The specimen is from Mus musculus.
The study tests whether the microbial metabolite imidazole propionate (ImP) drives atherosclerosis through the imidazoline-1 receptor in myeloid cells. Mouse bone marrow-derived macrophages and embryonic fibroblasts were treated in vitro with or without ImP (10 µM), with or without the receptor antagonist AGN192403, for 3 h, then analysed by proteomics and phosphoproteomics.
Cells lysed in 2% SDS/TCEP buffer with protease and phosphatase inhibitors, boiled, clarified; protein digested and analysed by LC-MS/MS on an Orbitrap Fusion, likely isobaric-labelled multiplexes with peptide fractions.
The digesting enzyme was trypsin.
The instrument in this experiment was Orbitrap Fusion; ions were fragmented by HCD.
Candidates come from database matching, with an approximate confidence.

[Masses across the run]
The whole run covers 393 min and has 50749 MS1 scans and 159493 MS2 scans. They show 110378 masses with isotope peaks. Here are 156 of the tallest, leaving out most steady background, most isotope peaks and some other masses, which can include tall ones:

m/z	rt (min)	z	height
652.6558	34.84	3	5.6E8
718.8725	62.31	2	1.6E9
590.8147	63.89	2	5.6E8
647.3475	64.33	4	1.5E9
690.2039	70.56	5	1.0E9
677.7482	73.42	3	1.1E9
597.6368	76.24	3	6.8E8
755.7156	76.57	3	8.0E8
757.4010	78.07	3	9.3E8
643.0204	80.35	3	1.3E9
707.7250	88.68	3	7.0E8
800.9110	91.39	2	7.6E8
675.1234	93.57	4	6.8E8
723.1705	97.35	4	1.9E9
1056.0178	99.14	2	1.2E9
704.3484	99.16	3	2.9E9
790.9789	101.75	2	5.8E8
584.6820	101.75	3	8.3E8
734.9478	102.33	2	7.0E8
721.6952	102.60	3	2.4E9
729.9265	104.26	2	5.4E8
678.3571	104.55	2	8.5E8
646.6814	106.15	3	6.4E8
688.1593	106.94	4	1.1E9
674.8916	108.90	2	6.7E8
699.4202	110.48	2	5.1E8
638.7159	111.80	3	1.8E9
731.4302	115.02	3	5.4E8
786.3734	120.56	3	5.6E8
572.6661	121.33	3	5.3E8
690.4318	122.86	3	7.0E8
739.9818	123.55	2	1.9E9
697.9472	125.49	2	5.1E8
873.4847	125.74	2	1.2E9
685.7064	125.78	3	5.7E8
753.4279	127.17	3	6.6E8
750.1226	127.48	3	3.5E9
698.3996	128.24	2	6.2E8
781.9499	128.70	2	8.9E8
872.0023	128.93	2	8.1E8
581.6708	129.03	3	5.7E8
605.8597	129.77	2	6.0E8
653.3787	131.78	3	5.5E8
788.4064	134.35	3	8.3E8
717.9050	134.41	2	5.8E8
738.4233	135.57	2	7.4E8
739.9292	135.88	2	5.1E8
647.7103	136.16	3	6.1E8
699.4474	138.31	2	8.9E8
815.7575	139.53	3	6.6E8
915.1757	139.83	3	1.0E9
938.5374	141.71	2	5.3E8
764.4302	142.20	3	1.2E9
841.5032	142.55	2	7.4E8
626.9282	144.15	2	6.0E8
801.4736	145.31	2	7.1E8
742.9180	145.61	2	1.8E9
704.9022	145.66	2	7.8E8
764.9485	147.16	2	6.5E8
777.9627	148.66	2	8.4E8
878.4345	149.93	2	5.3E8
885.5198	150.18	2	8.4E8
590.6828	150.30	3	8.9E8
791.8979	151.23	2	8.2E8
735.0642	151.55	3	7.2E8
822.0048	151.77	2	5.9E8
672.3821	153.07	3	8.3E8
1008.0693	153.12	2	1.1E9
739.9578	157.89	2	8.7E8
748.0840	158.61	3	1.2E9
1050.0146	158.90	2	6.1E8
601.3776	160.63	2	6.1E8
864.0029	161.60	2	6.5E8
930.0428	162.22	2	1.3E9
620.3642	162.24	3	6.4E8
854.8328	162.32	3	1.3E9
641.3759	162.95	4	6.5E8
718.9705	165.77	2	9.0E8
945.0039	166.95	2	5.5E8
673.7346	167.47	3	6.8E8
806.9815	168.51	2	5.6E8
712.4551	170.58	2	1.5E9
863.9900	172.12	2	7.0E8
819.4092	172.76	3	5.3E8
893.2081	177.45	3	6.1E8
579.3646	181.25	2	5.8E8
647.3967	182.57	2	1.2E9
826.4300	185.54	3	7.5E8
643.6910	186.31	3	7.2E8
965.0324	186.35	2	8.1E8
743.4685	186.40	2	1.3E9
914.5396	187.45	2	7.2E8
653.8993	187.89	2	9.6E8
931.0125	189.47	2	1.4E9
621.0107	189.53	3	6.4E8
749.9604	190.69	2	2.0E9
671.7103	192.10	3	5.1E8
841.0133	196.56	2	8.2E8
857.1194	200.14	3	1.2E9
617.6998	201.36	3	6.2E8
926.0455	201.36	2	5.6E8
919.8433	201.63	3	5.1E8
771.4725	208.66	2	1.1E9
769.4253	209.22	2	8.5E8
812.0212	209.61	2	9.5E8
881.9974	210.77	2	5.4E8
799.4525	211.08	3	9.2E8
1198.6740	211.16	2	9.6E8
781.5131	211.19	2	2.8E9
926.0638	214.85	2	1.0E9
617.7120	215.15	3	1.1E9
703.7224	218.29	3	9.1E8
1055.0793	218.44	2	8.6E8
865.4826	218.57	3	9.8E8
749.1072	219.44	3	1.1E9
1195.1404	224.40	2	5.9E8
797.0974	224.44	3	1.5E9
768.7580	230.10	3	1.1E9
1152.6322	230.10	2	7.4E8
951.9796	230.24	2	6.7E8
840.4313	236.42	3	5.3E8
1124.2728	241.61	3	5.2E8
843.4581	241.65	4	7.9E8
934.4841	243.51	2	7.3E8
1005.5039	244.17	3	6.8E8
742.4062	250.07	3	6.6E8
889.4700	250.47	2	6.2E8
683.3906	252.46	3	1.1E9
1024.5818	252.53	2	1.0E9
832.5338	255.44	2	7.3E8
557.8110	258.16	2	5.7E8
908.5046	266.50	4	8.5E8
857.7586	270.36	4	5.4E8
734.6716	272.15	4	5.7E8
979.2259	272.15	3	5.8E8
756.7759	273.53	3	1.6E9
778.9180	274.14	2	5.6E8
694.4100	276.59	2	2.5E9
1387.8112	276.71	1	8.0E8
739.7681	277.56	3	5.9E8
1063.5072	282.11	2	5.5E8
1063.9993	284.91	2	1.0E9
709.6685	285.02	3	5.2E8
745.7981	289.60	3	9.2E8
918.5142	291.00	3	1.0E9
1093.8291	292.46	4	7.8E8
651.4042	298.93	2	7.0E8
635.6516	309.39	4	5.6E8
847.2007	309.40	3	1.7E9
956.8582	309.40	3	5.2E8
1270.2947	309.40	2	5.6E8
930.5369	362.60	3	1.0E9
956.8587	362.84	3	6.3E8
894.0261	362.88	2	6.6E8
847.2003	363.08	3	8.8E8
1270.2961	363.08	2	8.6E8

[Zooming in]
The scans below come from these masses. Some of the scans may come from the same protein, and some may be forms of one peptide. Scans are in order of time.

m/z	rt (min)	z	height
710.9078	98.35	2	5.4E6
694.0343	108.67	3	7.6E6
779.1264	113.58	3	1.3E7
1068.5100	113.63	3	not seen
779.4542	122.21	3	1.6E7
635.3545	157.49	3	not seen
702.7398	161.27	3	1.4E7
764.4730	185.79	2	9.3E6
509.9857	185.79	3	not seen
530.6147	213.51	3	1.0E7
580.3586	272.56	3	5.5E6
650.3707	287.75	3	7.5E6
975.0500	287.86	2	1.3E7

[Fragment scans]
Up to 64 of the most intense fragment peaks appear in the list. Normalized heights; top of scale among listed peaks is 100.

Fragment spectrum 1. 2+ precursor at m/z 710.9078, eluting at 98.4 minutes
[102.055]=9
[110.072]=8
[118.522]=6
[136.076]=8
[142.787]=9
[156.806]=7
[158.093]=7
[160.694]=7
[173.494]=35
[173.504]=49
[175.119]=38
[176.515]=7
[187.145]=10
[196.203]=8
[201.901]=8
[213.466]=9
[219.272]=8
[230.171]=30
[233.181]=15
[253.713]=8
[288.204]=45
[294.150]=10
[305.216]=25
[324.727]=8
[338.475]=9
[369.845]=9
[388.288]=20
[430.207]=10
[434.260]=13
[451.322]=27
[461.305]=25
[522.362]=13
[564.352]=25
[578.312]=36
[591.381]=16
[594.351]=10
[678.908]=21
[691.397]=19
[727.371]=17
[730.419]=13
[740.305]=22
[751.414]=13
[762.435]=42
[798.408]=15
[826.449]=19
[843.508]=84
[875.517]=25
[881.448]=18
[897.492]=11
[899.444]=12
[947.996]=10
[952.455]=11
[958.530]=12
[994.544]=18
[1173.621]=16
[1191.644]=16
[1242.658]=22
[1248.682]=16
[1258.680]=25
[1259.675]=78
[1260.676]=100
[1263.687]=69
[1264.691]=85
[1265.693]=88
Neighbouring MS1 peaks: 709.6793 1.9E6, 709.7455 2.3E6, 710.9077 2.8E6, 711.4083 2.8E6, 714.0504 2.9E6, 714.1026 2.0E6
Annotation:
m/z 175.119: y1 +R
m/z 730.419: y8
m/z 843.508: y9 +I
m/z 958.530: y10 +D
m/z 578.312: b3 +(+304.21)-SAD
m/z 691.397: b4 +I
m/z 762.435: b5 +A
m/z 875.517: b6 +L
m/z 158.093: y1-NH3
m/z 430.207: y5-NH3
m/z 305.216: cleaved tag
Call: (+304.21)-SADIALVAGGSR, 0.99
Protein: Large ribosomal subunit protein uL2m (Mrpl2, Q9D773)

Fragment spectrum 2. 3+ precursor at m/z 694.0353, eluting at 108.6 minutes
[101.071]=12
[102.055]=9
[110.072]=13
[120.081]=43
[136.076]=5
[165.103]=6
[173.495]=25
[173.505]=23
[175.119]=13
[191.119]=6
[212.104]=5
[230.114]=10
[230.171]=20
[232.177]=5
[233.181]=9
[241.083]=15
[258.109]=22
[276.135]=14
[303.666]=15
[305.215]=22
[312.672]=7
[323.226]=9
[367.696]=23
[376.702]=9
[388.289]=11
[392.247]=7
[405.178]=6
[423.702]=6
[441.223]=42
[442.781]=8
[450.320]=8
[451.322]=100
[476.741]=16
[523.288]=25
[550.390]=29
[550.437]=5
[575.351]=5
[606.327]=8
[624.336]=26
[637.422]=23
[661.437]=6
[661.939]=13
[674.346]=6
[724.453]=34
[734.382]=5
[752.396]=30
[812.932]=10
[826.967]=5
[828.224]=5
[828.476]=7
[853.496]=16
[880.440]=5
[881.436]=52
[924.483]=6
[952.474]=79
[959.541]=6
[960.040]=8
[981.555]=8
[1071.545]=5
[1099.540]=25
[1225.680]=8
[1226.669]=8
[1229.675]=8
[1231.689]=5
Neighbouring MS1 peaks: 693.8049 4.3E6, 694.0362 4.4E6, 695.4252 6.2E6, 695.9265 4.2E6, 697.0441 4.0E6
Annotation:
m/z 451.322: y1 +K(+304.21)
m/z 550.390: y2 +V
m/z 637.422: y3 +S
m/z 724.453: y4 +S
m/z 853.496: y5 +E
m/z 981.555: y6 +Q
m/z 392.247: b1 +(+304.21)-S
m/z 523.288: b2 +M
m/z 624.336: b3 +T
m/z 752.396: b4 +Q
m/z 881.436: b5 +E
m/z 952.474: b6 +A
m/z 1099.540: b7 +F
m/z 606.327: b3-H2O
m/z 734.382: b4-H2O
m/z 924.483: a6
m/z 1071.545: a7
m/z 212.104: internal TQ-H2O
m/z 230.114: internal TQ
m/z 258.109: internal QE
m/z 276.135: internal FQ
m/z 405.178: internal FQE
m/z 101.071: immonium Q
m/z 102.055: immonium E
m/z 120.081: immonium F
m/z 305.215: cleaved tag
Call: (+304.21)-SMTQEAFQESSVK(+304.21), 0.99
Protein: SUN domain-containing protein 2 (Sun2, Q8BJS4)

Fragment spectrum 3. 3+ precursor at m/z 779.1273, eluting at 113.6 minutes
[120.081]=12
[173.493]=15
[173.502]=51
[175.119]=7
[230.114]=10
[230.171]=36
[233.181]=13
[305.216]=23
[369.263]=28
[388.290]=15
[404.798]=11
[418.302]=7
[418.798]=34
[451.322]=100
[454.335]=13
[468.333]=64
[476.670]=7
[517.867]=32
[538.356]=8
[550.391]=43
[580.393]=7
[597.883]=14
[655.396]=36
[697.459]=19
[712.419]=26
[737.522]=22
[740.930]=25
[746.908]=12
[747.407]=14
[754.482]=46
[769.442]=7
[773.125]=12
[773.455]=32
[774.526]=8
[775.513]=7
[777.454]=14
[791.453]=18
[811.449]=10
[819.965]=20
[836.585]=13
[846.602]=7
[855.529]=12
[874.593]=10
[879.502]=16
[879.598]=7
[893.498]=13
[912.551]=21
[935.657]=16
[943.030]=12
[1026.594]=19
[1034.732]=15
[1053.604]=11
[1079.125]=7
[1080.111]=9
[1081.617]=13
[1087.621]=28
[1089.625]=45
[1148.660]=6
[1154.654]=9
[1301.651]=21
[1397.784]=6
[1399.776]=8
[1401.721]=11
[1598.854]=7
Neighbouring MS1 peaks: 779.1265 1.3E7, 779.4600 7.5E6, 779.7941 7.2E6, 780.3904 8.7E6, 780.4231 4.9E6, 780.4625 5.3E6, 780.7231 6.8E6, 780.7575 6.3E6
Annotation:
m/z 451.322: y1 +K(+304.21)
m/z 550.391: y2 +V
m/z 697.459: y3 +F
m/z 754.482: y4 +G
m/z 855.529: y5 +T
m/z 912.551: y6 +G
m/z 1026.594: y7 +N
m/z 1301.651: y9 +C(+57.02)D
m/z 1598.854: y12 +VVV
m/z 737.522: b1 +(+304.21)-K(+304.21)
m/z 369.263: b1^2+
m/z 836.585: b2 +V
m/z 418.798: b2^2+
m/z 935.657: b3 +V
m/z 468.333: b3^2+
m/z 1034.732: b4 +V
m/z 517.867: b4^2+
m/z 597.883: b5^2+ +C(+57.02)
m/z 655.396: b6^2+ +D
m/z 712.419: b7^2+ +N
m/z 740.930: b8^2+ +G
m/z 791.453: b9^2+ +T
m/z 819.965: b10^2+ +G
m/z 893.498: b11^2+ +F
m/z 943.030: b12^2+ +V
m/z 811.449: b10-NH3^2+
m/z 773.125: prec-H2O^3+
m/z 773.455: prec-NH3^3+
m/z 120.081: immonium F
m/z 305.216: cleaved tag
Call: (+304.21)-K(+304.21)VVVC(+57.02)DNGTGFVK(+304.21), 0.99
Protein: Actin-related protein 2 (Actr2, P61161)

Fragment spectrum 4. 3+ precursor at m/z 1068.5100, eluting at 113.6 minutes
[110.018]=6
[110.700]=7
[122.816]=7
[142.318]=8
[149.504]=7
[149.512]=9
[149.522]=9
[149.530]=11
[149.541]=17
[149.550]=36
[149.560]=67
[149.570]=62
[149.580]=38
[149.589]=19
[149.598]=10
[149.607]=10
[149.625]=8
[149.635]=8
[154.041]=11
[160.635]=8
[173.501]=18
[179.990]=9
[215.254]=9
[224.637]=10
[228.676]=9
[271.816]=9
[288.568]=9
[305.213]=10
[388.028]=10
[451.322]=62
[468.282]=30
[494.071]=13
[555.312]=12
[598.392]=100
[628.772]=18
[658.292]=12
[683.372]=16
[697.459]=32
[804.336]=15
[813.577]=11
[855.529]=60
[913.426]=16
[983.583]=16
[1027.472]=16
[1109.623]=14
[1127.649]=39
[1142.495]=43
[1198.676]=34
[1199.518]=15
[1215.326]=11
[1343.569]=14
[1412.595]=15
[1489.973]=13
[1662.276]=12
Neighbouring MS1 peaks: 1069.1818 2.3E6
Annotation:
m/z 451.322: y1 +K(+304.21)
m/z 598.392: y2 +F
m/z 697.459: y3 +V
m/z 855.529: y5 +GT
m/z 983.583: y6 +Q
m/z 1127.649: y8 +GS
m/z 1198.676: y9 +A
m/z 468.282: b1 +(+304.21)-Y
m/z 555.312: b2 +S
m/z 683.372: b3 +Q
m/z 913.426: b5 +DD
m/z 1027.472: b6 +N
m/z 1142.495: b7 +D
m/z 1199.518: b8 +G
m/z 1343.569: b10 +GS
m/z 1109.623: y8-H2O
m/z 1412.595: b11-H2O
m/z 305.213: cleaved tag
Call: (+304.21)-YSQDDNDGGSSSSGASSVAGSQGTVFK(+304.21), 0.99
Protein: SUN domain-containing protein 2 (Sun2, Q8BJS4)

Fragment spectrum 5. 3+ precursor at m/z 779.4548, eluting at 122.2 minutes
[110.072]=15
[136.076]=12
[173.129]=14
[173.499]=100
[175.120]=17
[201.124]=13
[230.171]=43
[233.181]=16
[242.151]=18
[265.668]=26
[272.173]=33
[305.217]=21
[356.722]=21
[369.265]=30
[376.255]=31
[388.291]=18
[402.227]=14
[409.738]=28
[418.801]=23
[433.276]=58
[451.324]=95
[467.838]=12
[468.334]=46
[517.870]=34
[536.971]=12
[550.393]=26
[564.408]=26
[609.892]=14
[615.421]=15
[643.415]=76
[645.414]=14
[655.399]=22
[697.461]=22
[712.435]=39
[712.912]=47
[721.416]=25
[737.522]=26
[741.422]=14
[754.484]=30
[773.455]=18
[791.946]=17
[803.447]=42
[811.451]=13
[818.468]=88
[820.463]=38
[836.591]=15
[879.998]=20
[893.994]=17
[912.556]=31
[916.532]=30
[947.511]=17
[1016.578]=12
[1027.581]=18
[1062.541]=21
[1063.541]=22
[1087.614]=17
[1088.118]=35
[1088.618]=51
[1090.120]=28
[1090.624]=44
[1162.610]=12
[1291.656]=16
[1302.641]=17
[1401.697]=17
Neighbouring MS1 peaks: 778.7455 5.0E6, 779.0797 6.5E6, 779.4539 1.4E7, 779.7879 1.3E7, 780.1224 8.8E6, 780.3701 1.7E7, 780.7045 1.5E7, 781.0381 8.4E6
Relative to scan 3, this peptide measures about 0.98 Da heavier. Recurring here: that scan's b3^2+, b4^2+, b6^2+, y1, y2, y3, y4 and y6. Moved by the same mass, divided by the ion's charge: that scan's b7^2+ to 712.912, b8^2+ to 741.422, b9^2+ to 791.946, b10^2+ to 820.463, b11^2+ to 893.994.
Annotation:
m/z 451.324: y1 +K(+304.21)
m/z 550.393: y2 +V
m/z 697.461: y3 +F
m/z 754.484: y4 +G
m/z 912.556: y6 +GT
m/z 1027.581: y7 +N(+0.98)
m/z 1302.641: y9 +C(+57.02)D
m/z 737.522: b1 +(+304.21)-K(+304.21)
m/z 369.265: b1^2+
m/z 836.591: b2 +V
m/z 418.801: b2^2+
m/z 468.334: b3^2+ +V
m/z 517.870: b4^2+ +V
m/z 655.399: b6^2+ +C(+57.02)D
m/z 712.912: b7^2+ +N(+0.98)
m/z 741.422: b8^2+ +G
m/z 791.946: b9^2+ +T
m/z 820.463: b10^2+ +G
m/z 893.994: b11^2+ +F
m/z 811.451: b10-H2O^2+
m/z 773.455: prec-H2O^3+
m/z 305.217: cleaved tag
Call: (+304.21)-K(+304.21)VVVC(+57.02)DN(+0.98)GTGFVK(+304.21), 0.99
Protein: Actin-related protein 2 (Actr2, P61161)

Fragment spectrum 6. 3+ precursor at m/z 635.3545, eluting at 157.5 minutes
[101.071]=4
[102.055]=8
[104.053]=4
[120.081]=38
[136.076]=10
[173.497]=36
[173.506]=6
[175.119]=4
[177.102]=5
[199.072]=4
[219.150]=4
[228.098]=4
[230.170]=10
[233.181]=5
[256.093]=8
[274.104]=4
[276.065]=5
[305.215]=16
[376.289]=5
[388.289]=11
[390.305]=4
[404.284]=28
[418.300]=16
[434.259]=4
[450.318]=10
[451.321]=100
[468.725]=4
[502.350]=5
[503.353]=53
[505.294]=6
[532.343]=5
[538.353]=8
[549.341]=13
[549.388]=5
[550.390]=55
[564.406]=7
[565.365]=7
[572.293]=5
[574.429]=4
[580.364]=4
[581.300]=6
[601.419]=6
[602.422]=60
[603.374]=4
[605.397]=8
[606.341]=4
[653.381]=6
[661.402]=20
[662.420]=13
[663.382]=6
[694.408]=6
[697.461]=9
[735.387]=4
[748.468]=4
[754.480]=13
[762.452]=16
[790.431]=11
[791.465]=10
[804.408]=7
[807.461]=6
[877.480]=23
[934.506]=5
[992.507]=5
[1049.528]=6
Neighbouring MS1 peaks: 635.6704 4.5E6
Compared with scan 5, the neutral mass is about 432.30 Da lighter. Recurring here: that scan's y1, y2, y3 and y4. Shifted by that mass: that scan's b2 to 404.284 (b1 here).
Annotation:
m/z 451.321: y1 +K(+304.21)
m/z 550.390: y2 +V
m/z 697.461: y3 +F
m/z 754.480: y4 +G
m/z 404.284: b1 +(+304.21)-V
m/z 503.353: b2 +V
m/z 602.422: b3 +V
m/z 762.452: b4 +C(+57.02)
m/z 877.480: b5 +D
m/z 992.507: b6 +N(+0.98)
m/z 1049.528: b7 +G
m/z 376.289: a1
m/z 574.429: a3
m/z 256.093: internal N(+0.98)GT-H2O
m/z 274.104: internal N(+0.98)GT
m/z 276.065: internal C(+57.02)D
m/z 120.081: immonium F
m/z 305.215: cleaved tag
Call: (+304.21)-VVVC(+57.02)DN(+0.98)GTGFVK(+304.21), 0.99
Protein: Actin-related protein 2 (Actr2, P61161)

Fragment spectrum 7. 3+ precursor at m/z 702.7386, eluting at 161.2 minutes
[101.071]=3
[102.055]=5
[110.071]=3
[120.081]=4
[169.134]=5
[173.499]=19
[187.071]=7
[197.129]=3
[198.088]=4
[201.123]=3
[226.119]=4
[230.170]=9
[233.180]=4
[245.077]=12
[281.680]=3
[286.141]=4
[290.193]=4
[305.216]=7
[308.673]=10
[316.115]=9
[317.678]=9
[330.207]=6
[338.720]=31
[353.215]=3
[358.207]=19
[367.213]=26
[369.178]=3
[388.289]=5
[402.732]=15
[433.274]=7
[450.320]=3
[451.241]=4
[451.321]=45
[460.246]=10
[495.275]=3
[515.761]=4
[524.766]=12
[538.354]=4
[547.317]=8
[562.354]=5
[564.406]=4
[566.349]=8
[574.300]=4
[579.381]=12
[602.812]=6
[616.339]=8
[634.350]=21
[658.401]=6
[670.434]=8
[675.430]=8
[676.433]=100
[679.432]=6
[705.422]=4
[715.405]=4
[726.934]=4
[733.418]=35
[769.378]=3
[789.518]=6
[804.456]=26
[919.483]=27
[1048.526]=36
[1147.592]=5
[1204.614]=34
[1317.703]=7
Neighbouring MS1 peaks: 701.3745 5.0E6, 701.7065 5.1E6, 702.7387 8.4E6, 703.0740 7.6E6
Annotation:
m/z 451.321: y1 +K(+304.21)
m/z 579.381: y2 +Q
m/z 290.193: y2^2+
m/z 676.433: y3 +P
m/z 338.720: y3^2+
m/z 789.518: y4 +L
m/z 433.274: b1 +(+304.21)-Q
m/z 547.317: b2 +N
m/z 634.350: b3 +S
m/z 733.418: b4 +V
m/z 804.456: b5 +A
m/z 919.483: b6 +D
m/z 1048.526: b7 +E
m/z 1147.592: b8 +V
m/z 1204.614: b9 +G
m/z 1317.703: b10 +L
m/z 562.354: y2-NH3
m/z 281.680: y2-NH3^2+
m/z 330.207: y3-NH3^2+
m/z 616.339: b3-H2O
m/z 715.405: b4-H2O
m/z 705.422: a4
m/z 187.071: internal AD
m/z 226.119: internal PQ
m/z 245.077: internal DE
m/z 286.141: internal VAD
m/z 316.115: internal ADE
m/z 101.071: immonium Q
m/z 102.055: immonium E
m/z 305.216: cleaved tag
Call: (+304.21)-QNSVADEVGLLPQK(+304.21), 0.99
Protein: SUN domain-containing protein 2 (Sun2, Q8BJS4)

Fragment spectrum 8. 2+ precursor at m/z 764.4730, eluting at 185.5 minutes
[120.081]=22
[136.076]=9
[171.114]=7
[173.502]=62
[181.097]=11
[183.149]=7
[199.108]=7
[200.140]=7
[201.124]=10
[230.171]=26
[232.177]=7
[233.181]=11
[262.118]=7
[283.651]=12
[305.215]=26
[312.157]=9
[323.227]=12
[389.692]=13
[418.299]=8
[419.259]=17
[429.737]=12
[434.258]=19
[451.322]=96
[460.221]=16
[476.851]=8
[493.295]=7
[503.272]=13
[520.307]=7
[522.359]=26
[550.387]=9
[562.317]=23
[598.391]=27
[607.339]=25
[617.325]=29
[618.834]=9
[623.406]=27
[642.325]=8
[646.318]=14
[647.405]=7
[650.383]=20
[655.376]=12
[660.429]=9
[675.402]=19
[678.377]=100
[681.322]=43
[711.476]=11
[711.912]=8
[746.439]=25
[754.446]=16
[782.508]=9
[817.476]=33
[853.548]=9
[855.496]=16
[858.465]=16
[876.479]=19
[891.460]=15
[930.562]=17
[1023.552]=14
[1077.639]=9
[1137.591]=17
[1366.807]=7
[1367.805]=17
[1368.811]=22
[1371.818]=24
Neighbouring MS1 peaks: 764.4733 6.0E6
Annotation:
m/z 451.322: y1 +K(+304.21)
m/z 598.391: y2 +F
m/z 711.476: y3 +I
m/z 782.508: y4 +A
m/z 853.548: y5 +A
m/z 434.258: b1 +(+304.21)-E
m/z 562.317: b2 +Q
m/z 675.402: b3 +L
m/z 746.439: b4 +A
m/z 817.476: b5 +A
m/z 930.562: b6 +I
m/z 1077.639: b7 +F
m/z 647.405: a3
m/z 120.081: immonium F
m/z 305.215: cleaved tag
Call: (+304.21)-EQLAAIFK(+304.21), 0.99
Protein: Matrix-remodeling-associated protein 7 (Mxra7, Q9CZH7)
Probable co-eluting peptide: (+304.21)-STGGAPTFNVTVTMTAK(+304.21) (3+), giving b2 493.295, y2 522.359, b4 607.339, y3 623.406, b5 678.377, y4 754.446, y5 855.496, b7 876.479, b8 1023.552, b9 1137.591

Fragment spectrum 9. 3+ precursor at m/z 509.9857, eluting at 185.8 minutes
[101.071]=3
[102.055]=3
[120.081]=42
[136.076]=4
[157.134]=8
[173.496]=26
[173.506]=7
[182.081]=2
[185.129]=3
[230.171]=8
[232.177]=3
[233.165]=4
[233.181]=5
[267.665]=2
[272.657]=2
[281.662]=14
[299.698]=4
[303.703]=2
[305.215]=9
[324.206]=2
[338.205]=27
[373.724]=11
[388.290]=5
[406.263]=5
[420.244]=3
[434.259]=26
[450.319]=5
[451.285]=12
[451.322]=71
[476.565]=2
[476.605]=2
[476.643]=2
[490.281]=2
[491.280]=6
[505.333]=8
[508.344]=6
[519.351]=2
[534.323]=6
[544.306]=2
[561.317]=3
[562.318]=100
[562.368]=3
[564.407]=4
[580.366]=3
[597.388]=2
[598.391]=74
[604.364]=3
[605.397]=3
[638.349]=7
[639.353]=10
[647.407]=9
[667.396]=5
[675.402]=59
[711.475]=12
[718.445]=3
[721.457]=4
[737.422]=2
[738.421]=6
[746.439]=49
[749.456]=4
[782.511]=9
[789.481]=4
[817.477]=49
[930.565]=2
Same neutral mass as scan 8, in a different charge state and at about the same time. The peaks in common include scan 8's b3, b4, b5, b6, y1, y2, y3 and y4.
Annotation:
m/z 451.322: y1 +K(+304.21)
m/z 598.391: y2 +F
m/z 299.698: y2^2+
m/z 711.475: y3 +I
m/z 782.511: y4 +A
m/z 434.259: b1 +(+304.21)-E
m/z 562.318: b2 +Q
m/z 675.402: b3 +L
m/z 746.439: b4 +A
m/z 817.477: b5 +A
m/z 930.565: b6 +I
m/z 544.306: b2-H2O
m/z 406.263: a1
m/z 534.323: a2
m/z 647.407: a3
m/z 718.445: a4
m/z 789.481: a5
m/z 157.134: internal LA-CO
m/z 185.129: internal LA
m/z 101.071: immonium Q
m/z 102.055: immonium E
m/z 120.081: immonium F
m/z 305.215: cleaved tag
Call: (+304.21)-EQLAAIFK(+304.21), 0.99
Protein: Matrix-remodeling-associated protein 7 (Mxra7, Q9CZH7)

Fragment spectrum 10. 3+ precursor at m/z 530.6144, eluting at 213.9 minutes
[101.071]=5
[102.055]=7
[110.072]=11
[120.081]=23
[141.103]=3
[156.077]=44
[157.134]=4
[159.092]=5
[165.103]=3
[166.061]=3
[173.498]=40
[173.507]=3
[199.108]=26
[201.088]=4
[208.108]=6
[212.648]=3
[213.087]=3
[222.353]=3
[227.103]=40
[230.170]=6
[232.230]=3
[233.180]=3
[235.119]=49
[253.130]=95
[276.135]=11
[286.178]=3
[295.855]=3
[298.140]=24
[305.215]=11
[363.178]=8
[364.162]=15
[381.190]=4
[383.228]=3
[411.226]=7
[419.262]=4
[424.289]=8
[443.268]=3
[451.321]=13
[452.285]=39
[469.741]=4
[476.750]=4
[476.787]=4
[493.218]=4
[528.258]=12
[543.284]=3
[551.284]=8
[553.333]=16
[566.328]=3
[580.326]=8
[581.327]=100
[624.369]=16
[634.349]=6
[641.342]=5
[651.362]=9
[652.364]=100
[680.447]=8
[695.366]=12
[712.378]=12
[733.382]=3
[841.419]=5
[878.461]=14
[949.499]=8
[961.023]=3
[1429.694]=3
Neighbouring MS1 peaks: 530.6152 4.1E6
Annotation:
m/z 156.077: y1 +H
m/z 253.130: y2 +P
m/z 381.190: y3 +Q
m/z 528.258: y4 +F
m/z 641.342: y5 +L
m/z 712.378: y6 +A
m/z 841.419: y7 +E
m/z 469.741: y8^2+ +P
m/z 452.285: b1 +(+304.21)-F
m/z 581.327: b2 +E
m/z 652.364: b3 +A
m/z 878.461: b5 +PE
m/z 949.499: b6 +A
m/z 235.119: y2-H2O
m/z 363.178: y3-H2O
m/z 364.162: y3-NH3
m/z 634.349: b3-H2O
m/z 424.289: a1
m/z 553.333: a2
m/z 624.369: a3
m/z 199.108: internal PE-CO
m/z 201.088: internal EA
m/z 227.103: internal PE
m/z 276.135: internal FQ
m/z 298.140: internal EAP
m/z 411.226: internal PEAL
m/z 101.071: immonium Q
m/z 102.055: immonium E
m/z 110.072: immonium H
m/z 120.081: immonium F
m/z 305.215: cleaved tag
Call: (+304.21)-FEAPEALFQPH, 0.99
Protein: Actin-related protein 2 (Actr2, P61161)

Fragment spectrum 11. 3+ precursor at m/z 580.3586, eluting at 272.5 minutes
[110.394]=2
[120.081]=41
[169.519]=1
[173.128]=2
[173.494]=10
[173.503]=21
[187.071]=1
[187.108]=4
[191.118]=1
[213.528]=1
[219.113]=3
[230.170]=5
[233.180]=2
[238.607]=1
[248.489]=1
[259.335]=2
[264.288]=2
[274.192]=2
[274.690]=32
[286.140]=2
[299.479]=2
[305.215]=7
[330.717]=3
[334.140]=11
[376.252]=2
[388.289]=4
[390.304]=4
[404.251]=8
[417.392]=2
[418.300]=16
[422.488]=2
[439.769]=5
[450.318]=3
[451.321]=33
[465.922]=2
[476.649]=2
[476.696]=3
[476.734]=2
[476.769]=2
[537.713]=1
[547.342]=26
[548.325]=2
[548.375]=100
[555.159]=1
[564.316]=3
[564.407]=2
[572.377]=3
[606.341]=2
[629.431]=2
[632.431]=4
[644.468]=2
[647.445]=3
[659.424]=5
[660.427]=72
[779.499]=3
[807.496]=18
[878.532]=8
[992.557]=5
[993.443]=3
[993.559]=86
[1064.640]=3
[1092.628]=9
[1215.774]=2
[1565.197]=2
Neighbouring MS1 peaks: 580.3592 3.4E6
Annotation:
m/z 451.321: y1 +K(+304.21)
m/z 548.375: y2 +P
m/z 274.690: y2^2+
m/z 647.445: y3 +V
m/z 418.300: b1 +(+304.21)-I
m/z 547.342: b2 +E
m/z 660.427: b3 +L
m/z 807.496: b4 +F
m/z 878.532: b5 +A
m/z 993.559: b6 +D
m/z 1092.628: b7 +V
m/z 629.431: y3-H2O
m/z 390.304: a1
m/z 632.431: a3
m/z 779.499: a4
m/z 1064.640: a7
m/z 187.071: internal AD
m/z 191.118: internal FA-CO
m/z 219.113: internal FA
m/z 286.140: internal ADV
m/z 334.140: internal FAD
m/z 120.081: immonium F
m/z 305.215: cleaved tag
Call: (+304.21)-IELFADVVPK(+304.21), 0.99
Protein: Peptidyl-prolyl cis-trans isomerase (Q3UWH9)

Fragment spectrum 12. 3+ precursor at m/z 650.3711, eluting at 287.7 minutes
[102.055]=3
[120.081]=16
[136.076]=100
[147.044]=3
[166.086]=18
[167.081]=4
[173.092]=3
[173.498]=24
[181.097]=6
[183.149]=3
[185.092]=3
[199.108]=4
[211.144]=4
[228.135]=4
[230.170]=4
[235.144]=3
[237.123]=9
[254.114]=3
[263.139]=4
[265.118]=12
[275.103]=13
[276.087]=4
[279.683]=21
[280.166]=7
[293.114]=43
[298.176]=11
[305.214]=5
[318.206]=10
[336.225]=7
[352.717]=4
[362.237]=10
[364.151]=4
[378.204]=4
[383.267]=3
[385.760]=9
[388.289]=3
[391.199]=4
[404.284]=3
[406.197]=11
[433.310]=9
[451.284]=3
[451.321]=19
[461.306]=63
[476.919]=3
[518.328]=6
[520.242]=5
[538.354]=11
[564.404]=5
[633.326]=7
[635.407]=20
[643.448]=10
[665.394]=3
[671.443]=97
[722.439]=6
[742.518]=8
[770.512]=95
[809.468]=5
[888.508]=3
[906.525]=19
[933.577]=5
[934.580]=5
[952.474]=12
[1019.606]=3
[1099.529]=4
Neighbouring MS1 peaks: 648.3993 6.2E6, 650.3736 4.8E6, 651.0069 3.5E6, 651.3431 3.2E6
Annotation:
m/z 451.321: y1 +K(+304.21)
m/z 538.354: y2 +S
m/z 635.407: y3 +P
m/z 318.206: y3^2+
m/z 722.439: y4 +S
m/z 809.468: y5 +S
m/z 906.525: y6 +P
m/z 1019.606: y7 +L
m/z 293.114: b2 +(+42.01)-SY
m/z 406.197: b3 +I
m/z 520.242: b4 +N
m/z 633.326: b5 +L
m/z 433.310: y1-H2O
m/z 352.717: y4-H2O^2+
m/z 888.508: y6-H2O
m/z 275.103: b2-H2O
m/z 102.055: a1
m/z 265.118: a2
m/z 378.204: a3
m/z 280.166: internal PTV-H2O
m/z 298.176: internal PTV
m/z 391.199: internal YIN
m/z 136.076: immonium Y
m/z 305.214: cleaved tag
Call: (+42.01)-SYINLPTVLPSSPSK(+304.21), 0.99
Protein: Thymidine kinase, cytosolic (Tk1, P04184)

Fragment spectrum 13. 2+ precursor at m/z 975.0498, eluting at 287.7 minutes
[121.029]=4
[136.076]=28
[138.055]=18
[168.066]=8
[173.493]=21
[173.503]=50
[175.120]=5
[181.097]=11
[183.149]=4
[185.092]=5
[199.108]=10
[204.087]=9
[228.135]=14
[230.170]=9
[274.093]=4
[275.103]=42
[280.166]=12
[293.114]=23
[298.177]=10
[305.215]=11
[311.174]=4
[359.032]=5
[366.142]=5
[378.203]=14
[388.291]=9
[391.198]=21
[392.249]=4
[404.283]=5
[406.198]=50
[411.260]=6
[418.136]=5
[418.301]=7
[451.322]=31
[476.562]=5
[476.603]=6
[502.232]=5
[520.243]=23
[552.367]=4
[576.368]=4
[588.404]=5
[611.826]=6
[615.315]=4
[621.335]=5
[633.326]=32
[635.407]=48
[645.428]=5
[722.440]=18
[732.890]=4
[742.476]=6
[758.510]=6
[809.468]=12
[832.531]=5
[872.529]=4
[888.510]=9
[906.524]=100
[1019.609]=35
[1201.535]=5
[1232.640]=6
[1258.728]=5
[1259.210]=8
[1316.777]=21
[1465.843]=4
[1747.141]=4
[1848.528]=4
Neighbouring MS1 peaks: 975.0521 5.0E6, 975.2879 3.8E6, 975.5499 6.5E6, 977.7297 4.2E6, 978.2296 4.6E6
The same neutral mass as scan 12, at another charge and at about the same time. The peaks in common include that scan's b4, b5, y1, y3, y4, y5, y6 and y7.
Annotation:
m/z 451.322: y1 +K(+304.21)
m/z 635.407: y3 +PS
m/z 722.440: y4 +S
m/z 809.468: y5 +S
m/z 906.524: y6 +P
m/z 1019.609: y7 +L
m/z 1316.777: y10 +PTV
m/z 293.114: b2 +(+42.01)-SY
m/z 406.198: b3 +I
m/z 520.243: b4 +N
m/z 633.326: b5 +L
m/z 888.510: y6-H2O
m/z 275.103: b2-H2O
m/z 502.232: b4-H2O
m/z 615.315: b5-H2O
m/z 378.203: a3
m/z 181.097: internal PT-H2O
m/z 185.092: internal PS
m/z 199.108: internal PT
m/z 228.135: internal IN
m/z 280.166: internal PTV-H2O
m/z 298.177: internal PTV
m/z 391.198: internal YIN
m/z 411.260: internal LPTV
m/z 136.076: immonium Y
m/z 305.215: cleaved tag
Call: (+42.01)-SYINLPTVLPSSPSK(+304.21), 0.99
Protein: Thymidine kinase, cytosolic (Tk1, P04184)

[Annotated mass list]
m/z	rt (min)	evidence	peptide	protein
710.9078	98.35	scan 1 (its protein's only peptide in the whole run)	(+304.21)-SADIALVAGGSR	Mrpl2 (rests on one peptide)
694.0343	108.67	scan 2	(+304.21)-SMTQEAFQESSVK(+304.21)	Sun2
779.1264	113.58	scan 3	(+304.21)-K(+304.21)VVVC(+57.02)DNGTGFVK(+304.21)	Actr2
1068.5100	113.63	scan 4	(+304.21)-YSQDDNDGGSSSSGASSVAGSQGTVFK(+304.21)	Sun2
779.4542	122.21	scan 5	(+304.21)-K(+304.21)VVVC(+57.02)DN(+0.98)GTGFVK(+304.21)	Actr2
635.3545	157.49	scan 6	(+304.21)-VVVC(+57.02)DN(+0.98)GTGFVK(+304.21)	Actr2
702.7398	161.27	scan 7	(+304.21)-QNSVADEVGLLPQK(+304.21)	Sun2
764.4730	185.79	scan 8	(+304.21)-EQLAAIFK(+304.21)	Mxra7
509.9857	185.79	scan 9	(+304.21)-EQLAAIFK(+304.21)	Mxra7
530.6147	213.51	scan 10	(+304.21)-FEAPEALFQPH	Actr2
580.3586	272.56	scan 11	(+304.21)-IELFADVVPK(+304.21)	Peptidyl-prolyl cis-trans isomerase (Q3UWH9)
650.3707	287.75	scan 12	(+42.01)-SYINLPTVLPSSPSK(+304.21)	Tk1
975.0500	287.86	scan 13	(+42.01)-SYINLPTVLPSSPSK(+304.21)	Tk1

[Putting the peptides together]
- Scans 2, 4 and 7: 3 peptides of SUN domain-containing protein 2 (Sun2, Q8BJS4). These scans cover residues 11-37, 411-423 and 446-459 of its 731 residues.
- Scans 3, 5, 6 and 10: 3 peptides of Actin-related protein 2 (Actr2, P61161). These scans cover residues 7-19 and 259-269 of its 394 residues.